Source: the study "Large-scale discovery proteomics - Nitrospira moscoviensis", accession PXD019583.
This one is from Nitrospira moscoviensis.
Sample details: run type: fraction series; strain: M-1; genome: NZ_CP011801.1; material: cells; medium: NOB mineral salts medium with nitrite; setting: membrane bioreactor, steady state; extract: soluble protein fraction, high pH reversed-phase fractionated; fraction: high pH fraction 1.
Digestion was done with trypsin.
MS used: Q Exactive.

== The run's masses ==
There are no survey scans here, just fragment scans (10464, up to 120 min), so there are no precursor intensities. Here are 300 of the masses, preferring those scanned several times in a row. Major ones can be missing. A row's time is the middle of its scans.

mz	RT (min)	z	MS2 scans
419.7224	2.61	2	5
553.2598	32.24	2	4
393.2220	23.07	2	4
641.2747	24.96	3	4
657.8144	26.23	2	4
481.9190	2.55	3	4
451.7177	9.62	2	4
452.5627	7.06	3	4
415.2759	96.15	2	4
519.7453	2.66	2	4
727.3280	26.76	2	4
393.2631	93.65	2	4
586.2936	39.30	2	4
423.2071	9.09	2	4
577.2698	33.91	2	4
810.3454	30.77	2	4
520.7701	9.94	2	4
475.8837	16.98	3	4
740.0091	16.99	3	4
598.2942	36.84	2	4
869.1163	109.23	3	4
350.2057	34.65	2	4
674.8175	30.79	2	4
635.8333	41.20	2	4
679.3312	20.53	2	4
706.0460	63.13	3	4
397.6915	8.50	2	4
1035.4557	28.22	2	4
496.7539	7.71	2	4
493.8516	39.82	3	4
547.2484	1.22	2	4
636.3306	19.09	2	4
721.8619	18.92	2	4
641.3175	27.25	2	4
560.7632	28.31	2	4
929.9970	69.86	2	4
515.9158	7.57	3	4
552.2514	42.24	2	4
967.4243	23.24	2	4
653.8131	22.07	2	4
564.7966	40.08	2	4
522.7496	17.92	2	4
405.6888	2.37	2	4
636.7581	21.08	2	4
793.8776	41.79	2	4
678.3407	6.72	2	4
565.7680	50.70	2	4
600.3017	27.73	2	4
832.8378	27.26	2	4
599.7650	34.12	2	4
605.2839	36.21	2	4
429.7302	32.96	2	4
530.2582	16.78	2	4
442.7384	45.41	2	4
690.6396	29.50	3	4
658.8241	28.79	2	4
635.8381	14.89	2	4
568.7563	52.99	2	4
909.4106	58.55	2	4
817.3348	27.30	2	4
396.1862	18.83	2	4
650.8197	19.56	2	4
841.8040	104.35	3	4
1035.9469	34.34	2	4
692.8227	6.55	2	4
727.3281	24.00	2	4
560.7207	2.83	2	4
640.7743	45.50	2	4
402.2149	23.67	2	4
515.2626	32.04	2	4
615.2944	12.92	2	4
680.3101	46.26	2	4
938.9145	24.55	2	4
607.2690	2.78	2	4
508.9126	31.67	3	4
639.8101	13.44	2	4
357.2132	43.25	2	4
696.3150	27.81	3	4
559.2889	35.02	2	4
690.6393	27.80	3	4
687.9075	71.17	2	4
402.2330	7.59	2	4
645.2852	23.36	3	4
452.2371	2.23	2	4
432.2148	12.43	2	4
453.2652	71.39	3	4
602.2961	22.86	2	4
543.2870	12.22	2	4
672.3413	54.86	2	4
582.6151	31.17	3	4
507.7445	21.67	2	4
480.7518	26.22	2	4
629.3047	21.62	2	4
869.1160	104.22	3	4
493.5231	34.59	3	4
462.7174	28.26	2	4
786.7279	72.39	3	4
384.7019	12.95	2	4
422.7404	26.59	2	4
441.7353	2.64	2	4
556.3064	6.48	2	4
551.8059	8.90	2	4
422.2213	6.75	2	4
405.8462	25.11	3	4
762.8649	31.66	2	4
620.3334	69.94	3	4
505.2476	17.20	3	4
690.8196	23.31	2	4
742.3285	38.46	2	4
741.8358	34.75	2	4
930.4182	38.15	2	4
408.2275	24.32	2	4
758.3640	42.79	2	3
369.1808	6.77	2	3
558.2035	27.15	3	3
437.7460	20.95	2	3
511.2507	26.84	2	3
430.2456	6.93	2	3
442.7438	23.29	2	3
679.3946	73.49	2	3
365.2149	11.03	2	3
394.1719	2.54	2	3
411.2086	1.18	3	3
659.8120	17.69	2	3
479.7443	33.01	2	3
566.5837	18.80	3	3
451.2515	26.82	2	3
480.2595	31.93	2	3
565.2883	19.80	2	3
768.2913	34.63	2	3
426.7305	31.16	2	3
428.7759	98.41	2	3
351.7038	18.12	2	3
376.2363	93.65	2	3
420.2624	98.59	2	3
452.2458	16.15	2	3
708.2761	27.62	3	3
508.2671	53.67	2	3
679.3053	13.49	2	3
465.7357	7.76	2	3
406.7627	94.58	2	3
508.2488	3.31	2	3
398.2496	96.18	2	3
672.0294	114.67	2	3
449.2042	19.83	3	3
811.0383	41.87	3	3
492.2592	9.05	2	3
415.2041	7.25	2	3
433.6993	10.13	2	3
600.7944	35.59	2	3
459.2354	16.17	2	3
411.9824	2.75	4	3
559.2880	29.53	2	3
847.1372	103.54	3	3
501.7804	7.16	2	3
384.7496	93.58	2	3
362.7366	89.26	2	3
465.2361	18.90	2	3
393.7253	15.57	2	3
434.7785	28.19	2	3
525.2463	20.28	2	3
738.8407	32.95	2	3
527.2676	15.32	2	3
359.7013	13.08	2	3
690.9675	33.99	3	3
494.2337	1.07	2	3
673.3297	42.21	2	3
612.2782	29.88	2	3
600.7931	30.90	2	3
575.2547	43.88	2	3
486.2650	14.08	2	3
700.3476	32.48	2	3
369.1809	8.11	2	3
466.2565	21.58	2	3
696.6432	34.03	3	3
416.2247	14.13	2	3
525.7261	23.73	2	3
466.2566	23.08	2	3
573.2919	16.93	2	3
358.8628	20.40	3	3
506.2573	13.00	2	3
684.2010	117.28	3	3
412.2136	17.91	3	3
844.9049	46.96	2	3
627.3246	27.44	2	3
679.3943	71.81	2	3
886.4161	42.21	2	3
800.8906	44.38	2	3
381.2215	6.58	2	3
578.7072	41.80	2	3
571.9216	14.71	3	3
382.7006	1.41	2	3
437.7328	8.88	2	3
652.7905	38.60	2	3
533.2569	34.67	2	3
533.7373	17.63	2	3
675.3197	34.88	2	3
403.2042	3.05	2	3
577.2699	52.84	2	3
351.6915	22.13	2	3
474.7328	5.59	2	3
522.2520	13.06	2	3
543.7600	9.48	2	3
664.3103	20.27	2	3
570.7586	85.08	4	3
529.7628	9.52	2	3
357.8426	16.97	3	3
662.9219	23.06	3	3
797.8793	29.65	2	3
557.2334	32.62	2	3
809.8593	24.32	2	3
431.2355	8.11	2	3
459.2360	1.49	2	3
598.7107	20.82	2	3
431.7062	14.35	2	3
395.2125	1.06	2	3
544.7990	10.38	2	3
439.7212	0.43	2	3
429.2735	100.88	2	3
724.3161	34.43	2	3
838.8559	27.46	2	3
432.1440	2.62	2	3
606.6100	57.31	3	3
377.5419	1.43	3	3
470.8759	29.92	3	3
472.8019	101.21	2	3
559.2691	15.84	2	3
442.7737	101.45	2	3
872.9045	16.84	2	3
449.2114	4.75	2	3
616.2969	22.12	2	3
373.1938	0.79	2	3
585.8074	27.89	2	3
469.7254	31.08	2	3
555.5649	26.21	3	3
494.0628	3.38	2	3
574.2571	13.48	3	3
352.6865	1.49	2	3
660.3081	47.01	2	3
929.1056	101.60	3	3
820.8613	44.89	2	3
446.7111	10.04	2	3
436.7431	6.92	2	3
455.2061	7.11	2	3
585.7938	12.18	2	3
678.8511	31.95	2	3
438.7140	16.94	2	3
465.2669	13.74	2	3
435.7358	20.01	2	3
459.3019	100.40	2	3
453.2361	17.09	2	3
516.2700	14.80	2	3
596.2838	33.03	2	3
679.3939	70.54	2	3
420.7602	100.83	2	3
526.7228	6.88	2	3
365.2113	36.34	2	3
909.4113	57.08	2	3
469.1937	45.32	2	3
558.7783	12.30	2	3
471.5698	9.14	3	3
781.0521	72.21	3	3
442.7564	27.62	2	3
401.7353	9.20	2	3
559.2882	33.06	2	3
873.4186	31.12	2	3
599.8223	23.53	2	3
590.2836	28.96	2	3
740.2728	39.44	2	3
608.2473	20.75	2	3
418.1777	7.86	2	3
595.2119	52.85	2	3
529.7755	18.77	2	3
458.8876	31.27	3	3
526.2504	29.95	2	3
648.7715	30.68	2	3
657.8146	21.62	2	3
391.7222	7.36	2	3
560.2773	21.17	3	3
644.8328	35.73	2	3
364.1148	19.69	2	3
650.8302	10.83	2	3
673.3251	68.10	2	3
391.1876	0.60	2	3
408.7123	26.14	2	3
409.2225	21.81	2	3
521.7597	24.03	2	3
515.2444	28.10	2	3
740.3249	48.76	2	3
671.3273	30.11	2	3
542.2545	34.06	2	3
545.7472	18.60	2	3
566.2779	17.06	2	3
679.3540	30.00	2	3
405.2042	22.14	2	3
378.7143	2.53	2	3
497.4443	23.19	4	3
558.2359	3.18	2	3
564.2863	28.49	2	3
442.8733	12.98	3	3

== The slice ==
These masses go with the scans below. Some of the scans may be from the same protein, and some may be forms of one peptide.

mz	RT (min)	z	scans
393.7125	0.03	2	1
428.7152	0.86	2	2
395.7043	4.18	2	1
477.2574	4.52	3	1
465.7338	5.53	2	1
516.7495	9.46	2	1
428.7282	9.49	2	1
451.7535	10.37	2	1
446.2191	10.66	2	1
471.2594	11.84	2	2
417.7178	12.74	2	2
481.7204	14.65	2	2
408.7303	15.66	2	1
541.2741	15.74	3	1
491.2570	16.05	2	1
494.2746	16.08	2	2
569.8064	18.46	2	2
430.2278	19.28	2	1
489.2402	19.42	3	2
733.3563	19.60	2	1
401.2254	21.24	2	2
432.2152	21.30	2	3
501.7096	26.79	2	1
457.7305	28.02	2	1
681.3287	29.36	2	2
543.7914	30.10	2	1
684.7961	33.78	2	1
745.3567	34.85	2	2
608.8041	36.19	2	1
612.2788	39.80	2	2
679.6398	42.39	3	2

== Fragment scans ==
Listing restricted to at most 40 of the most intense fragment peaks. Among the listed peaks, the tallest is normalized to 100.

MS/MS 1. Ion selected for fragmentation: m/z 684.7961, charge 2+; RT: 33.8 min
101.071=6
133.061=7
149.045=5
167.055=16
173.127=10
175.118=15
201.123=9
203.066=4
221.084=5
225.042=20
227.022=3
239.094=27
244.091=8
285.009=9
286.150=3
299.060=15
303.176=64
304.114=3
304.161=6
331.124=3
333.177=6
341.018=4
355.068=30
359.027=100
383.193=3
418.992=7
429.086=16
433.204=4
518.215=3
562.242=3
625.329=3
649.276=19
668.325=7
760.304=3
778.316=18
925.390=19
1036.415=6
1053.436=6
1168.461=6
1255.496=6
Candidate: LSDQFESEEER
Match confidence: 99%
Lower-ranked matches: nothing close
Assigned peaks:
175.12: y1 +R
304.16: y2 +E
433.20: y3 +E
562.24: y4 +E
649.28: y5 +S
778.32: y6 +E
925.39: y7 +F
1053.44: y8 +Q
1168.46: y9 +D
1255.50: y10 +S
201.12: b2 +LS
286.15: y2-H2O
760.30: y6-H2O
1036.42: y8-NH3
518.22: y8-H2O^2
173.13: a2
331.12: internal-SDQ
101.07: imm. Q

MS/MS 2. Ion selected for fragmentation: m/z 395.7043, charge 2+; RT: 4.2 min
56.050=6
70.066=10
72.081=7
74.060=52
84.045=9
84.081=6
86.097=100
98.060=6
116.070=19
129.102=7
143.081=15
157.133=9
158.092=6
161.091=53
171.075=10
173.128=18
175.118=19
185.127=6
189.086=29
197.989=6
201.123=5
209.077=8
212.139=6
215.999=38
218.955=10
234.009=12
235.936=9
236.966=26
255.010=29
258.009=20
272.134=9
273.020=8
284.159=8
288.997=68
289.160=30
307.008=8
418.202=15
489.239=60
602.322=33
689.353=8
Candidate: TSLAENR
Match confidence: 99%
Lower-ranked matches: nothing close
Assigned peaks:
175.12: y1 +R
289.16: y2 +N
418.20: y3 +E
489.24: y4 +A
602.32: y5 +L
689.35: y6 +S
189.09: b2 +TS
158.09: y1-NH3
272.13: y2-NH3
171.08: b2-H2O
284.16: b3-H2O
74.06: a1
161.09: a2
157.13: internal-LA-CO
173.13: internal-SL-CO
185.13: internal-LA
201.12: internal-SL
84.05: imm. E-H2O
86.10: imm. L/I

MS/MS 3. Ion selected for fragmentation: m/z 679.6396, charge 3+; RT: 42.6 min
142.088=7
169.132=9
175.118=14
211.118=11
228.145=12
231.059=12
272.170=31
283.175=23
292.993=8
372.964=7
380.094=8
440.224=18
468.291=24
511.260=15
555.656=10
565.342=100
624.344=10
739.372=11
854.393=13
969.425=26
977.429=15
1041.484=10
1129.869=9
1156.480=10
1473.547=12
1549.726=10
Candidate: ARPDALDDDADSDDPPVPR
Match confidence: 99%
Lower-ranked matches: nothing close
Assigned peaks:
175.12: y1 +R
272.17: y2 +P
468.29: y4 +PV
565.34: y5 +P
283.18: y5^2
228.15: b2 +AR
440.22: b4 +PD
511.26: b5 +A
624.34: b6 +L
739.37: b7 +D
854.39: b8 +D
969.43: b9 +D
211.12: b2-NH3
231.06: internal-DD

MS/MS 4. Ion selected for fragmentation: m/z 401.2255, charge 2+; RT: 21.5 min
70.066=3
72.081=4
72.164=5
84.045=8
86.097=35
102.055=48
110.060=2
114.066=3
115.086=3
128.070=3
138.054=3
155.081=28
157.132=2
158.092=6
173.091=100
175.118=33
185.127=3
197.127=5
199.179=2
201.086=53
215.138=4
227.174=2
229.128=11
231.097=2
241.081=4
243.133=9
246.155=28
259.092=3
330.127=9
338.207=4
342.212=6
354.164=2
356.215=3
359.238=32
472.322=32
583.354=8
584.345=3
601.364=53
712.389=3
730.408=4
Candidate: AEELLAR
Match confidence: 99%
Lower-ranked matches: nothing close
Assigned peaks:
175.12: y1 +R
246.16: y2 +A
359.24: y3 +L
472.32: y4 +L
601.36: y5 +E
730.41: y6 +E
201.09: b2 +AE
330.13: b3 +E
158.09: y1-NH3
229.13: y2-NH3
342.21: y3-NH3
583.35: y5-H2O
712.39: y6-H2O
173.09: a2
157.13: internal-LA-CO
185.13: internal-LA
199.18: internal-LL-CO
215.14: internal-EL-CO
227.17: internal-LL
231.10: internal-EE-CO
241.08: internal-EE-H2O
243.13: internal-EL
259.09: internal-EE
338.21: internal-ELL-H2O
356.22: internal-ELL
84.05: imm. E-H2O
86.10: imm. L/I
102.06: imm. E

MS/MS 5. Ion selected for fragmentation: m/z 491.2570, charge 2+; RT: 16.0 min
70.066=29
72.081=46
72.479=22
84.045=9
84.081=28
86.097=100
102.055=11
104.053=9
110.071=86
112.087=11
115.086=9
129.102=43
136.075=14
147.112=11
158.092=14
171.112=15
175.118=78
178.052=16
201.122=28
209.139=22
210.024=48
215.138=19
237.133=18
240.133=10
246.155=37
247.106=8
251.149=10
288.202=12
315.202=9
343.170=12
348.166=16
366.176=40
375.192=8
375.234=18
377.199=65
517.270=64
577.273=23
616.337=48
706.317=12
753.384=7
Candidate: DLHVAAEAR
Match confidence: 99%
Lower-ranked matches: nothing close
Assigned peaks:
175.12: y1 +R
246.16: y2 +A
375.19: y3 +E
517.27: y5 +AA
616.34: y6 +V
377.20: y7^2 +H
366.18: b3 +DLH
158.09: y1-NH3
348.17: b3-H2O
201.12: a2
171.11: internal-VA
209.14: internal-HV-CO
237.13: internal-HV
251.15: internal-LH
72.08: imm. V
84.05: imm. E-H2O
86.10: imm. L/I
102.06: imm. E
110.07: imm. H
112.09: imm. R-NH3

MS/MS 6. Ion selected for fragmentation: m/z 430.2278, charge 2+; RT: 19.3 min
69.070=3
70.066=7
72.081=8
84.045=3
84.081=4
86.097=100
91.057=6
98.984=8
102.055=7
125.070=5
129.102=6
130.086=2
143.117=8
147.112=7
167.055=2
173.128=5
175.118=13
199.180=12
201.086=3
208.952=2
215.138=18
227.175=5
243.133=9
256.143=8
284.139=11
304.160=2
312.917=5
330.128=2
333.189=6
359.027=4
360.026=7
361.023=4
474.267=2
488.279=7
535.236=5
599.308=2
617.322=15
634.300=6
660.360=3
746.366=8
Candidate: IEEALER
Match confidence: 75%
Lower-ranked matches: LEEAIER (20%)
Mass alone cannot separate the I and L versions.
Assigned peaks (best match):
175.12: y1 +R
304.16: y2 +E
488.28: y4 +AL
617.32: y5 +E
746.37: y6 +E
243.13: b2 +IE
599.31: y5-H2O
215.14: a2
201.09: internal-EA
330.13: internal-EEA
84.05: imm. E-H2O
86.10: imm. L/I
102.06: imm. E

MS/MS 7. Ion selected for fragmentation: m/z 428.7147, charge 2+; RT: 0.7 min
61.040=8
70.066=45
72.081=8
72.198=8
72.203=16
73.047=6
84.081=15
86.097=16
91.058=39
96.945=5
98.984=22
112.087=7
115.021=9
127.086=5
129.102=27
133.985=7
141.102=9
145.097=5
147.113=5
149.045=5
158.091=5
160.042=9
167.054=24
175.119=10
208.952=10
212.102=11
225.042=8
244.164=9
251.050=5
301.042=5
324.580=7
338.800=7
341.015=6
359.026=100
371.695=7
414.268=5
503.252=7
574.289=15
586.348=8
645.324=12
Candidate: GGPAAEQAR
Match confidence: 90%
Lower-ranked matches: nothing close
Assigned peaks:
175.12: y1 +R
503.25: y4 +EQA
574.29: y5 +A
645.32: y6 +A
371.70: y7^2 +P
212.10: b3 +GGP
158.09: y1-NH3
70.07: imm. P
112.09: imm. R-NH3

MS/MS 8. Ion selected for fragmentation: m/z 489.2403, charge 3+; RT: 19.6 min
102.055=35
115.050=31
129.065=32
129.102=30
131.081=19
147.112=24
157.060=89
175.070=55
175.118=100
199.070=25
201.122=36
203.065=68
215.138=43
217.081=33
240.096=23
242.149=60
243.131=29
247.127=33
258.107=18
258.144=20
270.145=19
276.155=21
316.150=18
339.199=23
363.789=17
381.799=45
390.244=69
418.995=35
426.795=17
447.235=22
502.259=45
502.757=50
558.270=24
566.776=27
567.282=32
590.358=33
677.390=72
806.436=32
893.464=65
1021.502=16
Candidate: SDLEQSESTVSKR
Match confidence: 99%
Lower-ranked matches: nothing close
Assigned peaks:
175.12: y1 +R
390.24: y3 +SK
590.36: y5 +TV
677.39: y6 +S
339.20: y6^2
806.44: y7 +E
893.46: y8 +S
447.24: y8^2
203.07: b2 +SD
316.15: b3 +L
502.26: y9-H2O^2
502.76: y9-NH3^2
566.78: y10-H2O^2
175.07: a2
199.07: internal-SE-H2O
201.12: internal-TV
215.14: internal-LE-CO
217.08: internal-SE
240.10: internal-EQ-H2O
243.13: internal-LE
258.11: internal-EQ
102.06: imm. E
567.28: y10-H2O^2 isotope

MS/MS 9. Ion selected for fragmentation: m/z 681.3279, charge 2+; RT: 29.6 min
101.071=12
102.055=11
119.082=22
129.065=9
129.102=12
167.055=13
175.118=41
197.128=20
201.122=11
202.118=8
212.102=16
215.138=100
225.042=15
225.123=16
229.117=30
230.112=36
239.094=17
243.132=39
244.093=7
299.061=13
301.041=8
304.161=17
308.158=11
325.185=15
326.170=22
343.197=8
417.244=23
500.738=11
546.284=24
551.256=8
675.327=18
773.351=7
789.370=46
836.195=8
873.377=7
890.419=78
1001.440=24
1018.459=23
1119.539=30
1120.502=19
Candidate: ELTQTNEELER
Match confidence: 99%
Lower-ranked matches: nothing close
Assigned peaks:
175.12: y1 +R
304.16: y2 +E
417.24: y3 +L
546.28: y4 +E
675.33: y5 +E
789.37: y6 +N
890.42: y7 +T
1119.54: y9 +TQ
243.13: b2 +EL
1001.44: y8-NH3
500.74: y8-H2O^2
551.26: y9-H2O^2
225.12: b2-H2O
326.17: b3-H2O
102.06: a1
215.14: a2
202.12: internal-TQ-CO
212.10: internal-TQ-H2O
230.11: internal-TQ
244.09: internal-NE
325.19: internal-LTQ-H2O
343.20: internal-LTQ
101.07: imm. Q

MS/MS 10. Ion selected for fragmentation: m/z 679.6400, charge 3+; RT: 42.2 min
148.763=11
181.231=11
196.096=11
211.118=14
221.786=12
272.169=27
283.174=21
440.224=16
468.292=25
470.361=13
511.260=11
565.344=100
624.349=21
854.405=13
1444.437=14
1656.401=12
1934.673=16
The same precursor as scan 3 and at about the same time. Recurring here: scan 3's b4, b5, b6, b8, y2, y4, y5 and y5^2.
Candidate: ARPDALDDDADSDDPPVPR
Match confidence: 90%
Lower-ranked matches: nothing close
Assigned peaks:
272.17: y2 +PR
468.29: y4 +PV
565.34: y5 +P
283.17: y5^2
440.22: b4
511.26: b5 +A
624.35: b6 +L
854.41: b8 +DD
211.12: b2-NH3

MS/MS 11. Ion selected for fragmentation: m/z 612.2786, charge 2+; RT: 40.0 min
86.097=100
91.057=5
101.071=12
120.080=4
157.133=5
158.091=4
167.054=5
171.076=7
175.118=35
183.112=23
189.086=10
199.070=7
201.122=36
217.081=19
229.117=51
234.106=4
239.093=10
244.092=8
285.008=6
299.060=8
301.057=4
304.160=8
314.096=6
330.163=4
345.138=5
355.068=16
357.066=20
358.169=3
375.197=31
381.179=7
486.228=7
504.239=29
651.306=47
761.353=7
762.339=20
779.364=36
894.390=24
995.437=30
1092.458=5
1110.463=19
Candidate: LDTDQFEAER
Match confidence: 99%
Lower-ranked matches: nothing close
Assigned peaks:
175.12: y1 +R
304.16: y2 +E
375.20: y3 +A
504.24: y4 +E
651.31: y5 +F
779.36: y6 +Q
894.39: y7 +D
995.44: y8 +T
1110.46: y9 +D
229.12: b2 +LD
330.16: b3 +T
158.09: y1-NH3
358.17: y3-NH3
486.23: y4-H2O
761.35: y6-H2O
762.34: y6-NH3
381.18: y6-H2O^2
1092.46: y9-H2O
201.12: a2
189.09: internal-DT-CO
199.07: internal-DT-H2O
217.08: internal-DT
244.09: internal-DQ
345.14: internal-TDQ
86.10: imm. L/I
101.07: imm. Q
120.08: imm. F

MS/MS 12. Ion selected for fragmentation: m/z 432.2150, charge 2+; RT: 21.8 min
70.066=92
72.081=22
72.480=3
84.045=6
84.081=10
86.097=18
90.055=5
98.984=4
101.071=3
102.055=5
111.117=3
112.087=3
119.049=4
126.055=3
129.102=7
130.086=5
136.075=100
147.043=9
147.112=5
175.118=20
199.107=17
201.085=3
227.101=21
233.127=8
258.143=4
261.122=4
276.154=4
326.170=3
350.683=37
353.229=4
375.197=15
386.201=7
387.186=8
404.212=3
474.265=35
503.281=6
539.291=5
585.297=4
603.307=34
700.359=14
Candidate: YPEVAER
Match confidence: 99%
Lower-ranked matches: nothing close
Assigned peaks:
175.12: y1 +R
375.20: y3 +AE
474.27: y4 +V
603.31: y5 +E
700.36: y6 +P
350.68: y6^2
261.12: b2 +YP
585.30: y5-H2O
233.13: a2
199.11: internal-PE-CO
201.09: internal-AE
227.10: internal-PE
326.17: internal-PEV
70.07: imm. P
72.08: imm. V
84.05: imm. E-H2O
102.06: imm. E
112.09: imm. R-NH3
136.08: imm. Y

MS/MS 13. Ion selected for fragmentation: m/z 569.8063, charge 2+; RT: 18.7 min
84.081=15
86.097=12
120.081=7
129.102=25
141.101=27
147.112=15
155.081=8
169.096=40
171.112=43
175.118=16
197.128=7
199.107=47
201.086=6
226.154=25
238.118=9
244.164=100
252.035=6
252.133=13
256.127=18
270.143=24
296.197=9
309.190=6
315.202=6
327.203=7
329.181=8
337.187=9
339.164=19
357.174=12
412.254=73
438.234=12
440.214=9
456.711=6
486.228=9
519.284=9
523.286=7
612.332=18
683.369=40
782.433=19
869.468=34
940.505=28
Candidate: TPASVAAEPAPK
Match confidence: 99%
Lower-ranked matches: nothing close
Assigned peaks:
147.11: y1 +K
244.16: y2 +P
315.20: y3 +A
412.25: y4 +P
612.33: y6 +AE
683.37: y7 +A
782.43: y8 +V
869.47: y9 +S
940.51: y10 +A
519.28: y11^2 +P
199.11: b2 +TP
270.14: b3 +A
357.17: b4 +S
129.10: y1-H2O
226.15: y2-H2O
523.29: y5-H2O
252.13: b3-H2O
339.16: b4-H2O
438.23: b5-H2O
171.11: a2
329.18: a4
141.10: internal-PA-CO
169.10: internal-PA
201.09: internal-AE
238.12: internal-PAS-H2O
256.13: internal-PAS
84.08: imm. K-NH3

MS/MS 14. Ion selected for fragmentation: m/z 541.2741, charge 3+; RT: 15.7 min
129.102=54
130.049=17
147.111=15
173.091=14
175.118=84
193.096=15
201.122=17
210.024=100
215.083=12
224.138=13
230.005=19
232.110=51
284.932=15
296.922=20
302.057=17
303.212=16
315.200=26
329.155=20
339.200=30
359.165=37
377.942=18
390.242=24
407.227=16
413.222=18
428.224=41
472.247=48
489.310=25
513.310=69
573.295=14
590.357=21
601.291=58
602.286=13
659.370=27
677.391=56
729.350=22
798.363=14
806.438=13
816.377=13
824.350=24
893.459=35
Against scan 8, this peptide measures about 156.10 Da heavier. The peaks in common include scan 8's y1, y3, y5, y6, y6^2, y7 and y8. Shifted by that mass: that scan's b2 to 359.17 (b3 here), b3 to 472.25 (b4 here).
Candidate: RSDLEQSESTVSKR
Match confidence: 99%
Lower-ranked matches: nothing close
Assigned peaks:
175.12: y1 +R
303.21: y2 +K
390.24: y3 +S
489.31: y4 +V
590.36: y5 +T
677.39: y6 +S
339.20: y6^2
806.44: y7 +E
893.46: y8 +S
359.17: b3 +RSD
472.25: b4 +L
601.29: b5 +E
729.35: b6 +Q
816.38: b7 +S
659.37: y6-H2O
798.36: b7-H2O
573.30: a5
201.12: internal-TV
315.20: internal-VSK

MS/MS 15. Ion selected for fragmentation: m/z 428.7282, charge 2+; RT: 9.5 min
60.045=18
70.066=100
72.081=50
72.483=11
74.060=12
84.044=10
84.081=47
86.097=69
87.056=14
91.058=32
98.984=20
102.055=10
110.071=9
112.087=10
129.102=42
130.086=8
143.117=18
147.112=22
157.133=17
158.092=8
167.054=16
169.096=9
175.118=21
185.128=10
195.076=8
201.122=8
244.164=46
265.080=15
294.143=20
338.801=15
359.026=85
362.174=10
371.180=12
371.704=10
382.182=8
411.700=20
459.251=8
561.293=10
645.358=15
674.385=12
Candidate: NPSVNTPK
Match confidence: 99%
Lower-ranked matches: nothing close
Assigned peaks:
147.11: y1 +K
244.16: y2 +P
459.25: y4 +NT
645.36: y6 +SV
371.70: y7^2 +P
129.10: y1-H2O
130.09: y1-NH3
195.08: b2-NH3
87.06: a1
60.05: imm. S
70.07: imm. P
72.08: imm. V
74.06: imm. T
84.08: imm. K-NH3

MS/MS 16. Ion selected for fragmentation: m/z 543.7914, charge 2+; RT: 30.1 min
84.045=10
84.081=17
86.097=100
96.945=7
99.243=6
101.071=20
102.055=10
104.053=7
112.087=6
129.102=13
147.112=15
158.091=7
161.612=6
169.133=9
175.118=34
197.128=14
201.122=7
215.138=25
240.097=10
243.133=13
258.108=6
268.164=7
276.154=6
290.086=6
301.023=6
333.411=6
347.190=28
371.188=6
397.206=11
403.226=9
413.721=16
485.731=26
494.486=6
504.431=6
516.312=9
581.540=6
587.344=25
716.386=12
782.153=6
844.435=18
Candidate: LEQEALVER
Match confidence: 99%
Lower-ranked matches: nothing close
Assigned peaks:
175.12: y1 +R
403.23: y3 +VE
516.31: y4 +L
587.34: y5 +A
716.39: y6 +E
844.44: y7 +Q
243.13: b2 +LE
371.19: b3 +Q
158.09: y1-NH3
413.72: y7-H2O^2
215.14: a2
240.10: internal-EQ-H2O
258.11: internal-EQ
84.05: imm. E-H2O
86.10: imm. L/I
101.07: imm. Q
102.06: imm. E
112.09: imm. R-NH3

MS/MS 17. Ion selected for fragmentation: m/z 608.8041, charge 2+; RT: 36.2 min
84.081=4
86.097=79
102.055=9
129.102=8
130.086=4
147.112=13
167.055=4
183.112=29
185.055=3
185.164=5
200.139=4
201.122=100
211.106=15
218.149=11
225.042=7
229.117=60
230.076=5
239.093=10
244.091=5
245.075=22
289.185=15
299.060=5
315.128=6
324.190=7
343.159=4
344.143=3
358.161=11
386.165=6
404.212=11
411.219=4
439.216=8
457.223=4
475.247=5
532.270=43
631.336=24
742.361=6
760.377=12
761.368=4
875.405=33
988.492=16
Candidate: EVIDEVGADAAK
Match confidence: 99%
Lower-ranked matches: nothing close
Assigned peaks:
147.11: y1 +K
218.15: y2 +A
289.19: y3 +A
404.21: y4 +D
475.25: y5 +A
532.27: y6 +G
631.34: y7 +V
760.38: y8 +E
875.41: y9 +D
988.49: y10 +I
229.12: b2 +EV
457.22: b4 +ID
742.36: b7 +EVG
129.10: y1-H2O
130.09: y1-NH3
200.14: y2-H2O
211.11: b2-H2O
324.19: b3-H2O
439.22: b4-H2O
102.06: a1
201.12: a2
244.09: internal-GAD
245.08: internal-DE
315.13: internal-GADA
343.16: internal-VGAD
344.14: internal-DEV
358.16: internal-IDE
84.08: imm. K-NH3
86.10: imm. L/I

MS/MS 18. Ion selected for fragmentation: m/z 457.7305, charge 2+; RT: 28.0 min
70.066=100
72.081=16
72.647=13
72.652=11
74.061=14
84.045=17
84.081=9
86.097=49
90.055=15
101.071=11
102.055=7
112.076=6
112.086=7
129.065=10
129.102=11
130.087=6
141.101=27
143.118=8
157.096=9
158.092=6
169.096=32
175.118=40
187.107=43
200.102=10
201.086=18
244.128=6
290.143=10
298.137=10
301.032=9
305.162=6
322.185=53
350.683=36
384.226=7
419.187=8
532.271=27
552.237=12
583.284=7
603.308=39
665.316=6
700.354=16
Candidate: DVPAIEDR
Match confidence: 99%
Lower-ranked matches: nothing close
Assigned peaks:
175.12: y1 +R
290.14: y2 +D
419.19: y3 +E
532.27: y4 +I
603.31: y5 +A
700.35: y6 +P
350.68: y6^2
158.09: y1-NH3
187.11: a2
141.10: internal-PA-CO
169.10: internal-PA
70.07: imm. P
72.08: imm. V
84.05: imm. E-H2O
86.10: imm. L/I
102.06: imm. E
112.09: imm. R-NH3

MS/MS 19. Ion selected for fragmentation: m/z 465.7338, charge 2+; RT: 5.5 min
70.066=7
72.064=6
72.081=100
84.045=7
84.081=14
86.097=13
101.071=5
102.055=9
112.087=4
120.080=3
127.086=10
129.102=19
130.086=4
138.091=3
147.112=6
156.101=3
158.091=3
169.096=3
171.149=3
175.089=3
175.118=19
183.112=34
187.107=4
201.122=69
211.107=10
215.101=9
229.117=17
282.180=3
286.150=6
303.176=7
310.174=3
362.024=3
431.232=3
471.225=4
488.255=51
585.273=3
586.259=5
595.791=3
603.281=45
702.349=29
Candidate: EVVDGQQR
Match confidence: 99%
Lower-ranked matches: nothing close
Assigned peaks:
175.12: y1 +R
303.18: y2 +Q
431.23: y3 +Q
488.26: y4 +G
603.28: y5 +D
702.35: y6 +V
229.12: b2 +EV
158.09: y1-NH3
286.15: y2-NH3
471.23: y4-NH3
585.27: y5-H2O
586.26: y5-NH3
211.11: b2-H2O
310.17: b3-H2O
102.06: a1
201.12: a2
187.11: internal-VD-CO
215.10: internal-VD
72.08: imm. V
84.05: imm. E-H2O
101.07: imm. Q
112.09: imm. R-NH3

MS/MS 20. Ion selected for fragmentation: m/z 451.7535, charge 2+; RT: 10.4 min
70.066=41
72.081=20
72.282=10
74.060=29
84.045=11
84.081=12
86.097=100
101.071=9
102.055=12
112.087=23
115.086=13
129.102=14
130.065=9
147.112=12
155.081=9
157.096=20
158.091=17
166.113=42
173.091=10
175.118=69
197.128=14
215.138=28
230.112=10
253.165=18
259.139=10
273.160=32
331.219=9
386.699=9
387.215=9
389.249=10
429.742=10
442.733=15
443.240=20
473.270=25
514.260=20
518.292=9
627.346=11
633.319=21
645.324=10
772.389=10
Candidate: IRDEITR
Match confidence: 99%
Lower-ranked matches: nothing close
Assigned peaks:
175.12: y1 +R
389.25: y3 +IT
518.29: y4 +E
633.32: y5 +D
514.26: b4
627.35: b5 +I
158.09: y1-NH3
259.14: y2-NH3
772.39: y6-NH3
386.70: y6-NH3^2
253.17: b2-NH3
443.24: p-NH3^2
197.13: internal-IT-H2O
215.14: internal-IT
74.06: imm. T
84.05: imm. E-H2O
86.10: imm. L/I
102.06: imm. E
112.09: imm. R-NH3

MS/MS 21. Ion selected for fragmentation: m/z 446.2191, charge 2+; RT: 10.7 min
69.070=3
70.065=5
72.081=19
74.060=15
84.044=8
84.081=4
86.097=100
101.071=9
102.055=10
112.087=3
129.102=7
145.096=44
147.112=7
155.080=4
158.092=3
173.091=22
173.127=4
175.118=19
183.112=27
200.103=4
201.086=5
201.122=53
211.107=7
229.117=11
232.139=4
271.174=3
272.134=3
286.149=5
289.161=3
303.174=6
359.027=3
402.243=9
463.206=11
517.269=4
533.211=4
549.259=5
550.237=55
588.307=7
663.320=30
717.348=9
Candidate: TAEADLNR at M+2
Match confidence: 90%
Lower-ranked matches: nothing close
Assigned peaks:
175.12: y1 +R
289.16: y2 +N
402.24: y3 +L
517.27: y4 +D
588.31: y5 +A
717.35: y6 +E
173.09: b2 +TA
158.09: y1-NH3
272.13: y2-NH3
155.08: b2-H2O
74.06: a1
145.10: a2
201.09: internal-AE
201.12: internal-DL-CO
229.12: internal-DL
84.04: imm. E-H2O
86.10: imm. L/I
102.06: imm. E
112.09: imm. R-NH3

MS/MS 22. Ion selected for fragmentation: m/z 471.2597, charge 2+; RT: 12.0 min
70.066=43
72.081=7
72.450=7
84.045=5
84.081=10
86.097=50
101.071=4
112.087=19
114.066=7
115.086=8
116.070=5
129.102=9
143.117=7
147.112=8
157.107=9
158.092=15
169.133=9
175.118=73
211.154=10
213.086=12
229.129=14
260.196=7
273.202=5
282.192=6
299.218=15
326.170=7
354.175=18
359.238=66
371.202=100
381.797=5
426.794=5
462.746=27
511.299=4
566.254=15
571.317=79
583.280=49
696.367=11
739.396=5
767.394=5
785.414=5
Candidate: RVDPDIAR
Match confidence: 98%
Lower-ranked matches: nothing close
Assigned peaks:
175.12: y1 +R
359.24: y3 +IA
571.32: y5 +PD
785.41: y7 +VD
371.20: b3 +RVD
583.28: b5 +PD
696.37: b6 +I
767.39: b7 +A
157.11: y1-H2O
158.09: y1-NH3
229.13: y2-NH3
354.18: b3-NH3
566.25: b5-NH3
462.75: p-NH3^2
213.09: internal-DP
326.17: internal-PDI
70.07: imm. P
72.08: imm. V
86.10: imm. L/I
112.09: imm. R-NH3

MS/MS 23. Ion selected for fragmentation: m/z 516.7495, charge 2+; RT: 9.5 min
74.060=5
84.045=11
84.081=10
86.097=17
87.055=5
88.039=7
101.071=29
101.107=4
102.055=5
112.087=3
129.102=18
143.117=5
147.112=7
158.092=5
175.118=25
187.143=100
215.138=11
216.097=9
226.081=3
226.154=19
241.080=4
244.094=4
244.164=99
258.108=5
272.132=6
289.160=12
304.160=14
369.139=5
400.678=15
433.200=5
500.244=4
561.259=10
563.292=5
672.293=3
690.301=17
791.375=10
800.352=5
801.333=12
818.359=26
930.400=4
Candidate: TLQEQEER
Match confidence: 99%
Lower-ranked matches: nothing close
Assigned peaks:
175.12: y1 +R
304.16: y2 +E
433.20: y3 +E
561.26: y4 +Q
690.30: y5 +E
818.36: y6 +Q
215.14: b2 +TL
158.09: y1-NH3
672.29: y5-H2O
800.35: y6-H2O
801.33: y6-NH3
400.68: y6-H2O^2
74.06: a1
187.14: a2
258.11: internal-QE
84.05: imm. E-H2O
86.10: imm. L/I
101.07: imm. Q
102.06: imm. E
112.09: imm. R-NH3

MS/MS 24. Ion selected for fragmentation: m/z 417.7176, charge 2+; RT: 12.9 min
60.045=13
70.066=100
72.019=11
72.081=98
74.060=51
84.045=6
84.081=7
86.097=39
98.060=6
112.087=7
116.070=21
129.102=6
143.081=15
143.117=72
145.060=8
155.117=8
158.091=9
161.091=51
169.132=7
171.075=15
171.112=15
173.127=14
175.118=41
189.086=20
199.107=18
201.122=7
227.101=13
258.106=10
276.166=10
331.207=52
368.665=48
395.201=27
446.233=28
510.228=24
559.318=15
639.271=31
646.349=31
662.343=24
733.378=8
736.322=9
Candidate: TSSLDGVR
Match confidence: 99%
Lower-ranked matches: nothing close
Assigned peaks:
175.12: y1 +R
331.21: y3 +GV
446.23: y4 +D
559.32: y5 +L
646.35: y6 +S
733.38: y7 +S
189.09: b2 +TS
158.09: y1-NH3
171.08: b2-H2O
258.11: b3-H2O
74.06: a1
161.09: a2
173.13: internal-SL-CO
201.12: internal-SL
60.05: imm. S
72.08: imm. V
86.10: imm. L/I
112.09: imm. R-NH3

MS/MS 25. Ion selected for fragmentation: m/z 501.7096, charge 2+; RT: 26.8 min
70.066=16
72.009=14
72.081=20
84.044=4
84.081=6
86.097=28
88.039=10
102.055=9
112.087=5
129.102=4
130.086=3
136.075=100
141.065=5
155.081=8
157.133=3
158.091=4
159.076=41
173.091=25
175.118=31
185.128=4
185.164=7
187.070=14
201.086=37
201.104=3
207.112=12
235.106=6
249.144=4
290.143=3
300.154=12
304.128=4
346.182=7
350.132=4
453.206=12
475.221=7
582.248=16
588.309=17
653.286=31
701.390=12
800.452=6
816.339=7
Candidate: DAYAEYDR
Match confidence: 99%
Lower-ranked matches: nothing close
Assigned peaks:
175.12: y1 +R
290.14: y2 +D
453.21: y3 +Y
582.25: y4 +E
653.29: y5 +A
816.34: y6 +Y
187.07: b2 +DA
350.13: b3 +Y
158.09: y1-NH3
88.04: a1
159.08: a2
173.09: internal-AE-CO
201.09: internal-AE
207.11: internal-AY-CO
235.11: internal-AY
84.04: imm. E-H2O
102.06: imm. E
112.09: imm. R-NH3
136.08: imm. Y

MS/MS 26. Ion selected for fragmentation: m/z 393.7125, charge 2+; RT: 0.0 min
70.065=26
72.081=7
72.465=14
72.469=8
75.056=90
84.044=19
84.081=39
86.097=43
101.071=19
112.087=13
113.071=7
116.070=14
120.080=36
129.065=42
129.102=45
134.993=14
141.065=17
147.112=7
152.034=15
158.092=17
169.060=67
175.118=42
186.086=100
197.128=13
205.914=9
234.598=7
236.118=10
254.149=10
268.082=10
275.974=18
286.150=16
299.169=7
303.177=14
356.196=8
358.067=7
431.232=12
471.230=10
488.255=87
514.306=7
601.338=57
Candidate: GQLGQQR
Match confidence: 99%
Lower-ranked matches: nothing close
Assigned peaks:
175.12: y1 +R
303.18: y2 +Q
431.23: y3 +Q
488.26: y4 +G
601.34: y5 +L
186.09: b2 +GQ
299.17: b3 +L
286.15: y2-NH3
471.23: y4-NH3
236.12: y4-NH3^2
169.06: b2-NH3
158.09: a2
84.04: imm. Q-NH3
86.10: imm. L/I
101.07: imm. Q
112.09: imm. R-NH3

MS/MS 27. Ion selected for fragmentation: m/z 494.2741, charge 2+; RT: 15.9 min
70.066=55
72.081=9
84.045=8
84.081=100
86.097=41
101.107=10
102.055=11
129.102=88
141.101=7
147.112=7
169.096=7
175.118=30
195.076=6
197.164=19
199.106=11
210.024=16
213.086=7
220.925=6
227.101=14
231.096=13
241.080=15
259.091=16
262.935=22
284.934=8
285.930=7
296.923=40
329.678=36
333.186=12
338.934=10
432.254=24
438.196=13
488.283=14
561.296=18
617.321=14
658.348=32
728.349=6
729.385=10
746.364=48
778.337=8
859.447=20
Candidate: KIEEALER
Match confidence: 99%
Lower-ranked matches: nothing close
Assigned peaks:
175.12: y1 +R
488.28: y4 +ALE
617.32: y5 +E
746.36: y6 +E
859.45: y7 +I
728.35: y6-H2O
101.11: a1
84.05: imm. E-H2O
84.08: imm. K-NH3
86.10: imm. L/I
102.06: imm. E

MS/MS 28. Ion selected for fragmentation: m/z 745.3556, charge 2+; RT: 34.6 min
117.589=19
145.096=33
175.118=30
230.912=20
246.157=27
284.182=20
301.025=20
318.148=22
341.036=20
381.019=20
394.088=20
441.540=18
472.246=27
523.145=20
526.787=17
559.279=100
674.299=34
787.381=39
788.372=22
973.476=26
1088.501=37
Candidate: TAQTDSVLN(deam)SPEAR
Match confidence: 99%
Lower-ranked matches: nothing close
Assigned peaks:
175.12: y1 +R
246.16: y2 +A
472.25: y4 +PE
559.28: y5 +S
674.30: y6 +N(deam)
787.38: y7 +L
973.48: y9 +SV
1088.50: y10 +D
145.10: a2

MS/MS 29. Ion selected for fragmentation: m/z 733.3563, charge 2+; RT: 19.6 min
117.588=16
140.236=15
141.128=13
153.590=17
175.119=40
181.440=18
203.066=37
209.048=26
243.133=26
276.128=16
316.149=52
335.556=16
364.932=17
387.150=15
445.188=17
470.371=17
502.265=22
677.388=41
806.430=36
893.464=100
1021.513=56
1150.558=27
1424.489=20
Same neutral mass as scan 8, at another charge and at about the same time. Shared peaks include that scan's b2, b3, y1, y6, y7 and y8.
Candidate: SDLEQSESTVSKR
Match confidence: 99%
Lower-ranked matches: nothing close
Assigned peaks:
175.12: y1 +R
677.39: y6
806.43: y7 +E
893.46: y8 +S
1021.51: y9 +Q
1150.56: y10 +E
203.07: b2 +SD
316.15: b3 +L
445.19: b4 +E
502.27: y9-H2O^2
243.13: internal-LE

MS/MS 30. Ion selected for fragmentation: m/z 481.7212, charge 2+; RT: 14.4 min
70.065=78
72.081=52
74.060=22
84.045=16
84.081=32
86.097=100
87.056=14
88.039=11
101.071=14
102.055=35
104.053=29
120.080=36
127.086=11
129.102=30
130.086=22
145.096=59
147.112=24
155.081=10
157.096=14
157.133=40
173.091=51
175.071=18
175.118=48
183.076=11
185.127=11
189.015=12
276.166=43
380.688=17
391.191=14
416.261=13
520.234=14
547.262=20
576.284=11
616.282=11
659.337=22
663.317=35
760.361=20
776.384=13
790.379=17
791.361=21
Candidate: EAELEDTR
Match confidence: 65%
Lower-ranked matches: nothing close
Assigned peaks:
175.12: y1 +R
276.17: y2 +T
391.19: y3 +D
520.23: y4 +E
616.28: y5-NH3
183.08: b2-H2O
102.06: a1
173.09: a2
74.06: imm. T
84.05: imm. E-H2O
86.10: imm. L/I
88.04: imm. D

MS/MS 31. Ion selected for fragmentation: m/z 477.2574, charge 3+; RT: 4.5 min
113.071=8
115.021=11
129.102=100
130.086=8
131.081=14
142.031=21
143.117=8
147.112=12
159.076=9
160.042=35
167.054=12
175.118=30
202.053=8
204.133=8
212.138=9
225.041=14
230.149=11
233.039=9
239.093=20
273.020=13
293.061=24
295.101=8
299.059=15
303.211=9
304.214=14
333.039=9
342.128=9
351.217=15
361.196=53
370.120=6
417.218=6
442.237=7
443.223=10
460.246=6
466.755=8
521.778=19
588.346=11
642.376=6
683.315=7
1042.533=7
Candidate: GTTKPEDLKQQGK
Match confidence: 99%
Lower-ranked matches: nothing close
Assigned peaks:
147.11: y1 +K
204.13: y2 +G
460.25: y4 +QQ
588.35: y5 +K
351.22: y6^2 +L
521.78: y9^2 +PED
159.08: b2 +GT
129.10: y1-H2O
130.09: y1-NH3
442.24: y4-H2O
443.22: y4-NH3
131.08: a2

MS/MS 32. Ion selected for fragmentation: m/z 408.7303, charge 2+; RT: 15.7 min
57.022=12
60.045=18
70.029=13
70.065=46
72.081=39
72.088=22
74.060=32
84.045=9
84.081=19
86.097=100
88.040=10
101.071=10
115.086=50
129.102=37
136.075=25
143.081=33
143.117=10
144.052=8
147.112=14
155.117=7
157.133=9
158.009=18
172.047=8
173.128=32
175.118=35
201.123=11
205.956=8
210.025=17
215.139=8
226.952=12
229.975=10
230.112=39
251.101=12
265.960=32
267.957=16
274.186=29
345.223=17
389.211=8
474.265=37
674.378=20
Candidate: AASIEAVR
Match confidence: 99%
Lower-ranked matches: nothing close
Assigned peaks:
175.12: y1 +R
274.19: y2 +V
345.22: y3 +A
474.27: y4 +E
674.38: y6 +SI
143.08: b2 +AA
230.11: b3 +S
115.09: a2
173.13: internal-SI-CO
201.12: internal-SI
60.05: imm. S
72.08: imm. V
84.05: imm. E-H2O
86.10: imm. L/I

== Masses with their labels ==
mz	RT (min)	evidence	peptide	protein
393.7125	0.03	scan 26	GQLGQQR	Outer membrane protein assembly factor BamA (A0A0K2GH52)
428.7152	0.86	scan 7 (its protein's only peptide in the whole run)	GGPAAEQAR	MEKHLA domain-containing protein (A0A0K2GKM4) (rests on one peptide)
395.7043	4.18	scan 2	TSLAENR	ttgC
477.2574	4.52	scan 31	GTTKPEDLKQQGK	AsmA domain-containing protein (A0A0K2G6P0)
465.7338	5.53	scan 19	EVVDGQQR	GmrSD restriction endonucleases N-terminal domain-containing protein (A0A0K2GA33)
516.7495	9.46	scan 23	TLQEQEER	Putative RNA polymerase-binding protein DksA (A0A0K2G7Q6)
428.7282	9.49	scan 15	NPSVNTPK	Putative Monoheme cytochrome c (A0A0K2G8I5)
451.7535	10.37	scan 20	IRDEITR	Outer membrane protein assembly factor BamA (A0A0K2GH52)
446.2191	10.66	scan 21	TAEADLNR at M+2	Putative Outer membrane protein TolC (A0A0K2GDZ7)
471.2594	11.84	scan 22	RVDPDIAR	Putative Outer membrane protein TolC (A0A0K2GDZ7)
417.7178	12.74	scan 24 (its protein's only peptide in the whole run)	TSSLDGVR	3-hydroxyacid dehydrogenase (A0A0K2GK06) (rests on one peptide)
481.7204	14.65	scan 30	EAELEDTR (uncertain)	Regulator of SigK (A0A0K2GD38), if the peptide is right
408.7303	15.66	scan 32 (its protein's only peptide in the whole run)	AASIEAVR	Putative Type IV pilus biogenesis protein PilO (A0A0K2GAP1) (rests on one peptide)
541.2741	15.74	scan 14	RSDLEQSESTVSKR	Sigma-54 dependent transcriptional regulator (A0A0K2G6I8)
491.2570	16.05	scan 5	DLHVAAEAR	AsmA domain-containing protein (A0A0K2G6P0)
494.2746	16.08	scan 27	KIEEALER	Putative RNA polymerase-binding protein DksA (A0A0K2G7Q6)
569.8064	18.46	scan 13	TPASVAAEPAPK	Regulator of SigK (A0A0K2GD38)
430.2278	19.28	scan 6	IEEALER (I or L uncertain)	Putative RNA polymerase-binding protein DksA (A0A0K2G7Q6)
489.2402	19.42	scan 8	SDLEQSESTVSKR	Sigma-54 dependent transcriptional regulator (A0A0K2G6I8)
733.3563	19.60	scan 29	SDLEQSESTVSKR	Sigma-54 dependent transcriptional regulator (A0A0K2G6I8)
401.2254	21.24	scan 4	AEELLAR	Putative Monoheme cytochrome c (A0A0K2G8I5)
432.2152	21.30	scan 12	YPEVAER	purE
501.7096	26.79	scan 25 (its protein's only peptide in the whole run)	DAYAEYDR	TFIIS N-terminal domain-containing protein (A0A0K2GAD6) (rests on one peptide)
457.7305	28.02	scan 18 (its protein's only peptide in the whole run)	DVPAIEDR	Lipoprotein (A0A0K2GBM4) (rests on one peptide)
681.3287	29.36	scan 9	ELTQTNEELER	histidine kinase (A0A0K2GE31)
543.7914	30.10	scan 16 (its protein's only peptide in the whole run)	LEQEALVER	Putative Sodium/calcium antiporter (A0A0K2GH51) (rests on one peptide)
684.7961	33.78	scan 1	LSDQFESEEER	GmrSD restriction endonucleases N-terminal domain-containing protein (A0A0K2GA33)
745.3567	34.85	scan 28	TAQTDSVLN(deam)SPEAR	purE
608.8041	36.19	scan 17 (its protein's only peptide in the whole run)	EVIDEVGADAAK	argS (rests on one peptide)
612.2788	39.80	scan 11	LDTDQFEAER	ttgC
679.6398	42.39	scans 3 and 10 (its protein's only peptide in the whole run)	ARPDALDDDADSDDPPVPR	Uncharacterized protein (A0A0K2GIK1) (rests on one peptide)

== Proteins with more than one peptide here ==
- Scans 1 and 19: 2 peptides of GmrSD restriction endonucleases N-terminal domain-containing protein (NITMOv2_1306, A0A0K2GA33). These scans cover residues 72-79 and 309-319 of its 352 residues.
- Scans 2 and 11: 2 peptides of RND efflux system, outer membrane factor lipoprotein (ttgC, A0A0K2G6B8). These scans cover residues 72-78 and 219-228 of its 478 residues.
- Scans 4 and 15: 2 peptides of Putative Monoheme cytochrome c (NITMOv2_0733, A0A0K2G8I5). These scans cover residues 112-118 and 256-263 of its 268 residues.
- Scans 5 and 31: 2 peptides of AsmA domain-containing protein (NITMOv2_0201, A0A0K2G6P0). These scans cover residues 281-289 and 528-540 of its 549 residues.
- Scans 6, 23 and 27: 3 peptides of Putative RNA polymerase-binding protein DksA (NITMOv2_0208, A0A0K2G7Q6). These scans cover residues 98-105 and 140-147 of its 150 residues.
- Scans 8, 14 and 29: 2 peptides of Sigma-54 dependent transcriptional regulator (NITMOv2_0015, A0A0K2G6I8). These scans cover residues 307-320 of its 718 residues.
- Scans 12 and 28: 2 peptides of N5-carboxyaminoimidazole ribonucleotide mutase (purE, A0A0K2GI72). These scans cover residues 155-161 and 167-180 of its 196 residues.
- Scans 20 and 26: 2 peptides of Outer membrane protein assembly factor BamA (NITMOv2_3540, A0A0K2GH52). These scans cover residues 330-336 and 487-493 of its 780 residues.
- Scans 21 and 22: 2 peptides of Putative Outer membrane protein TolC (NITMOv2_2412, A0A0K2GDZ7). These scans cover residues 251-258 and 342-349 of its 442 residues.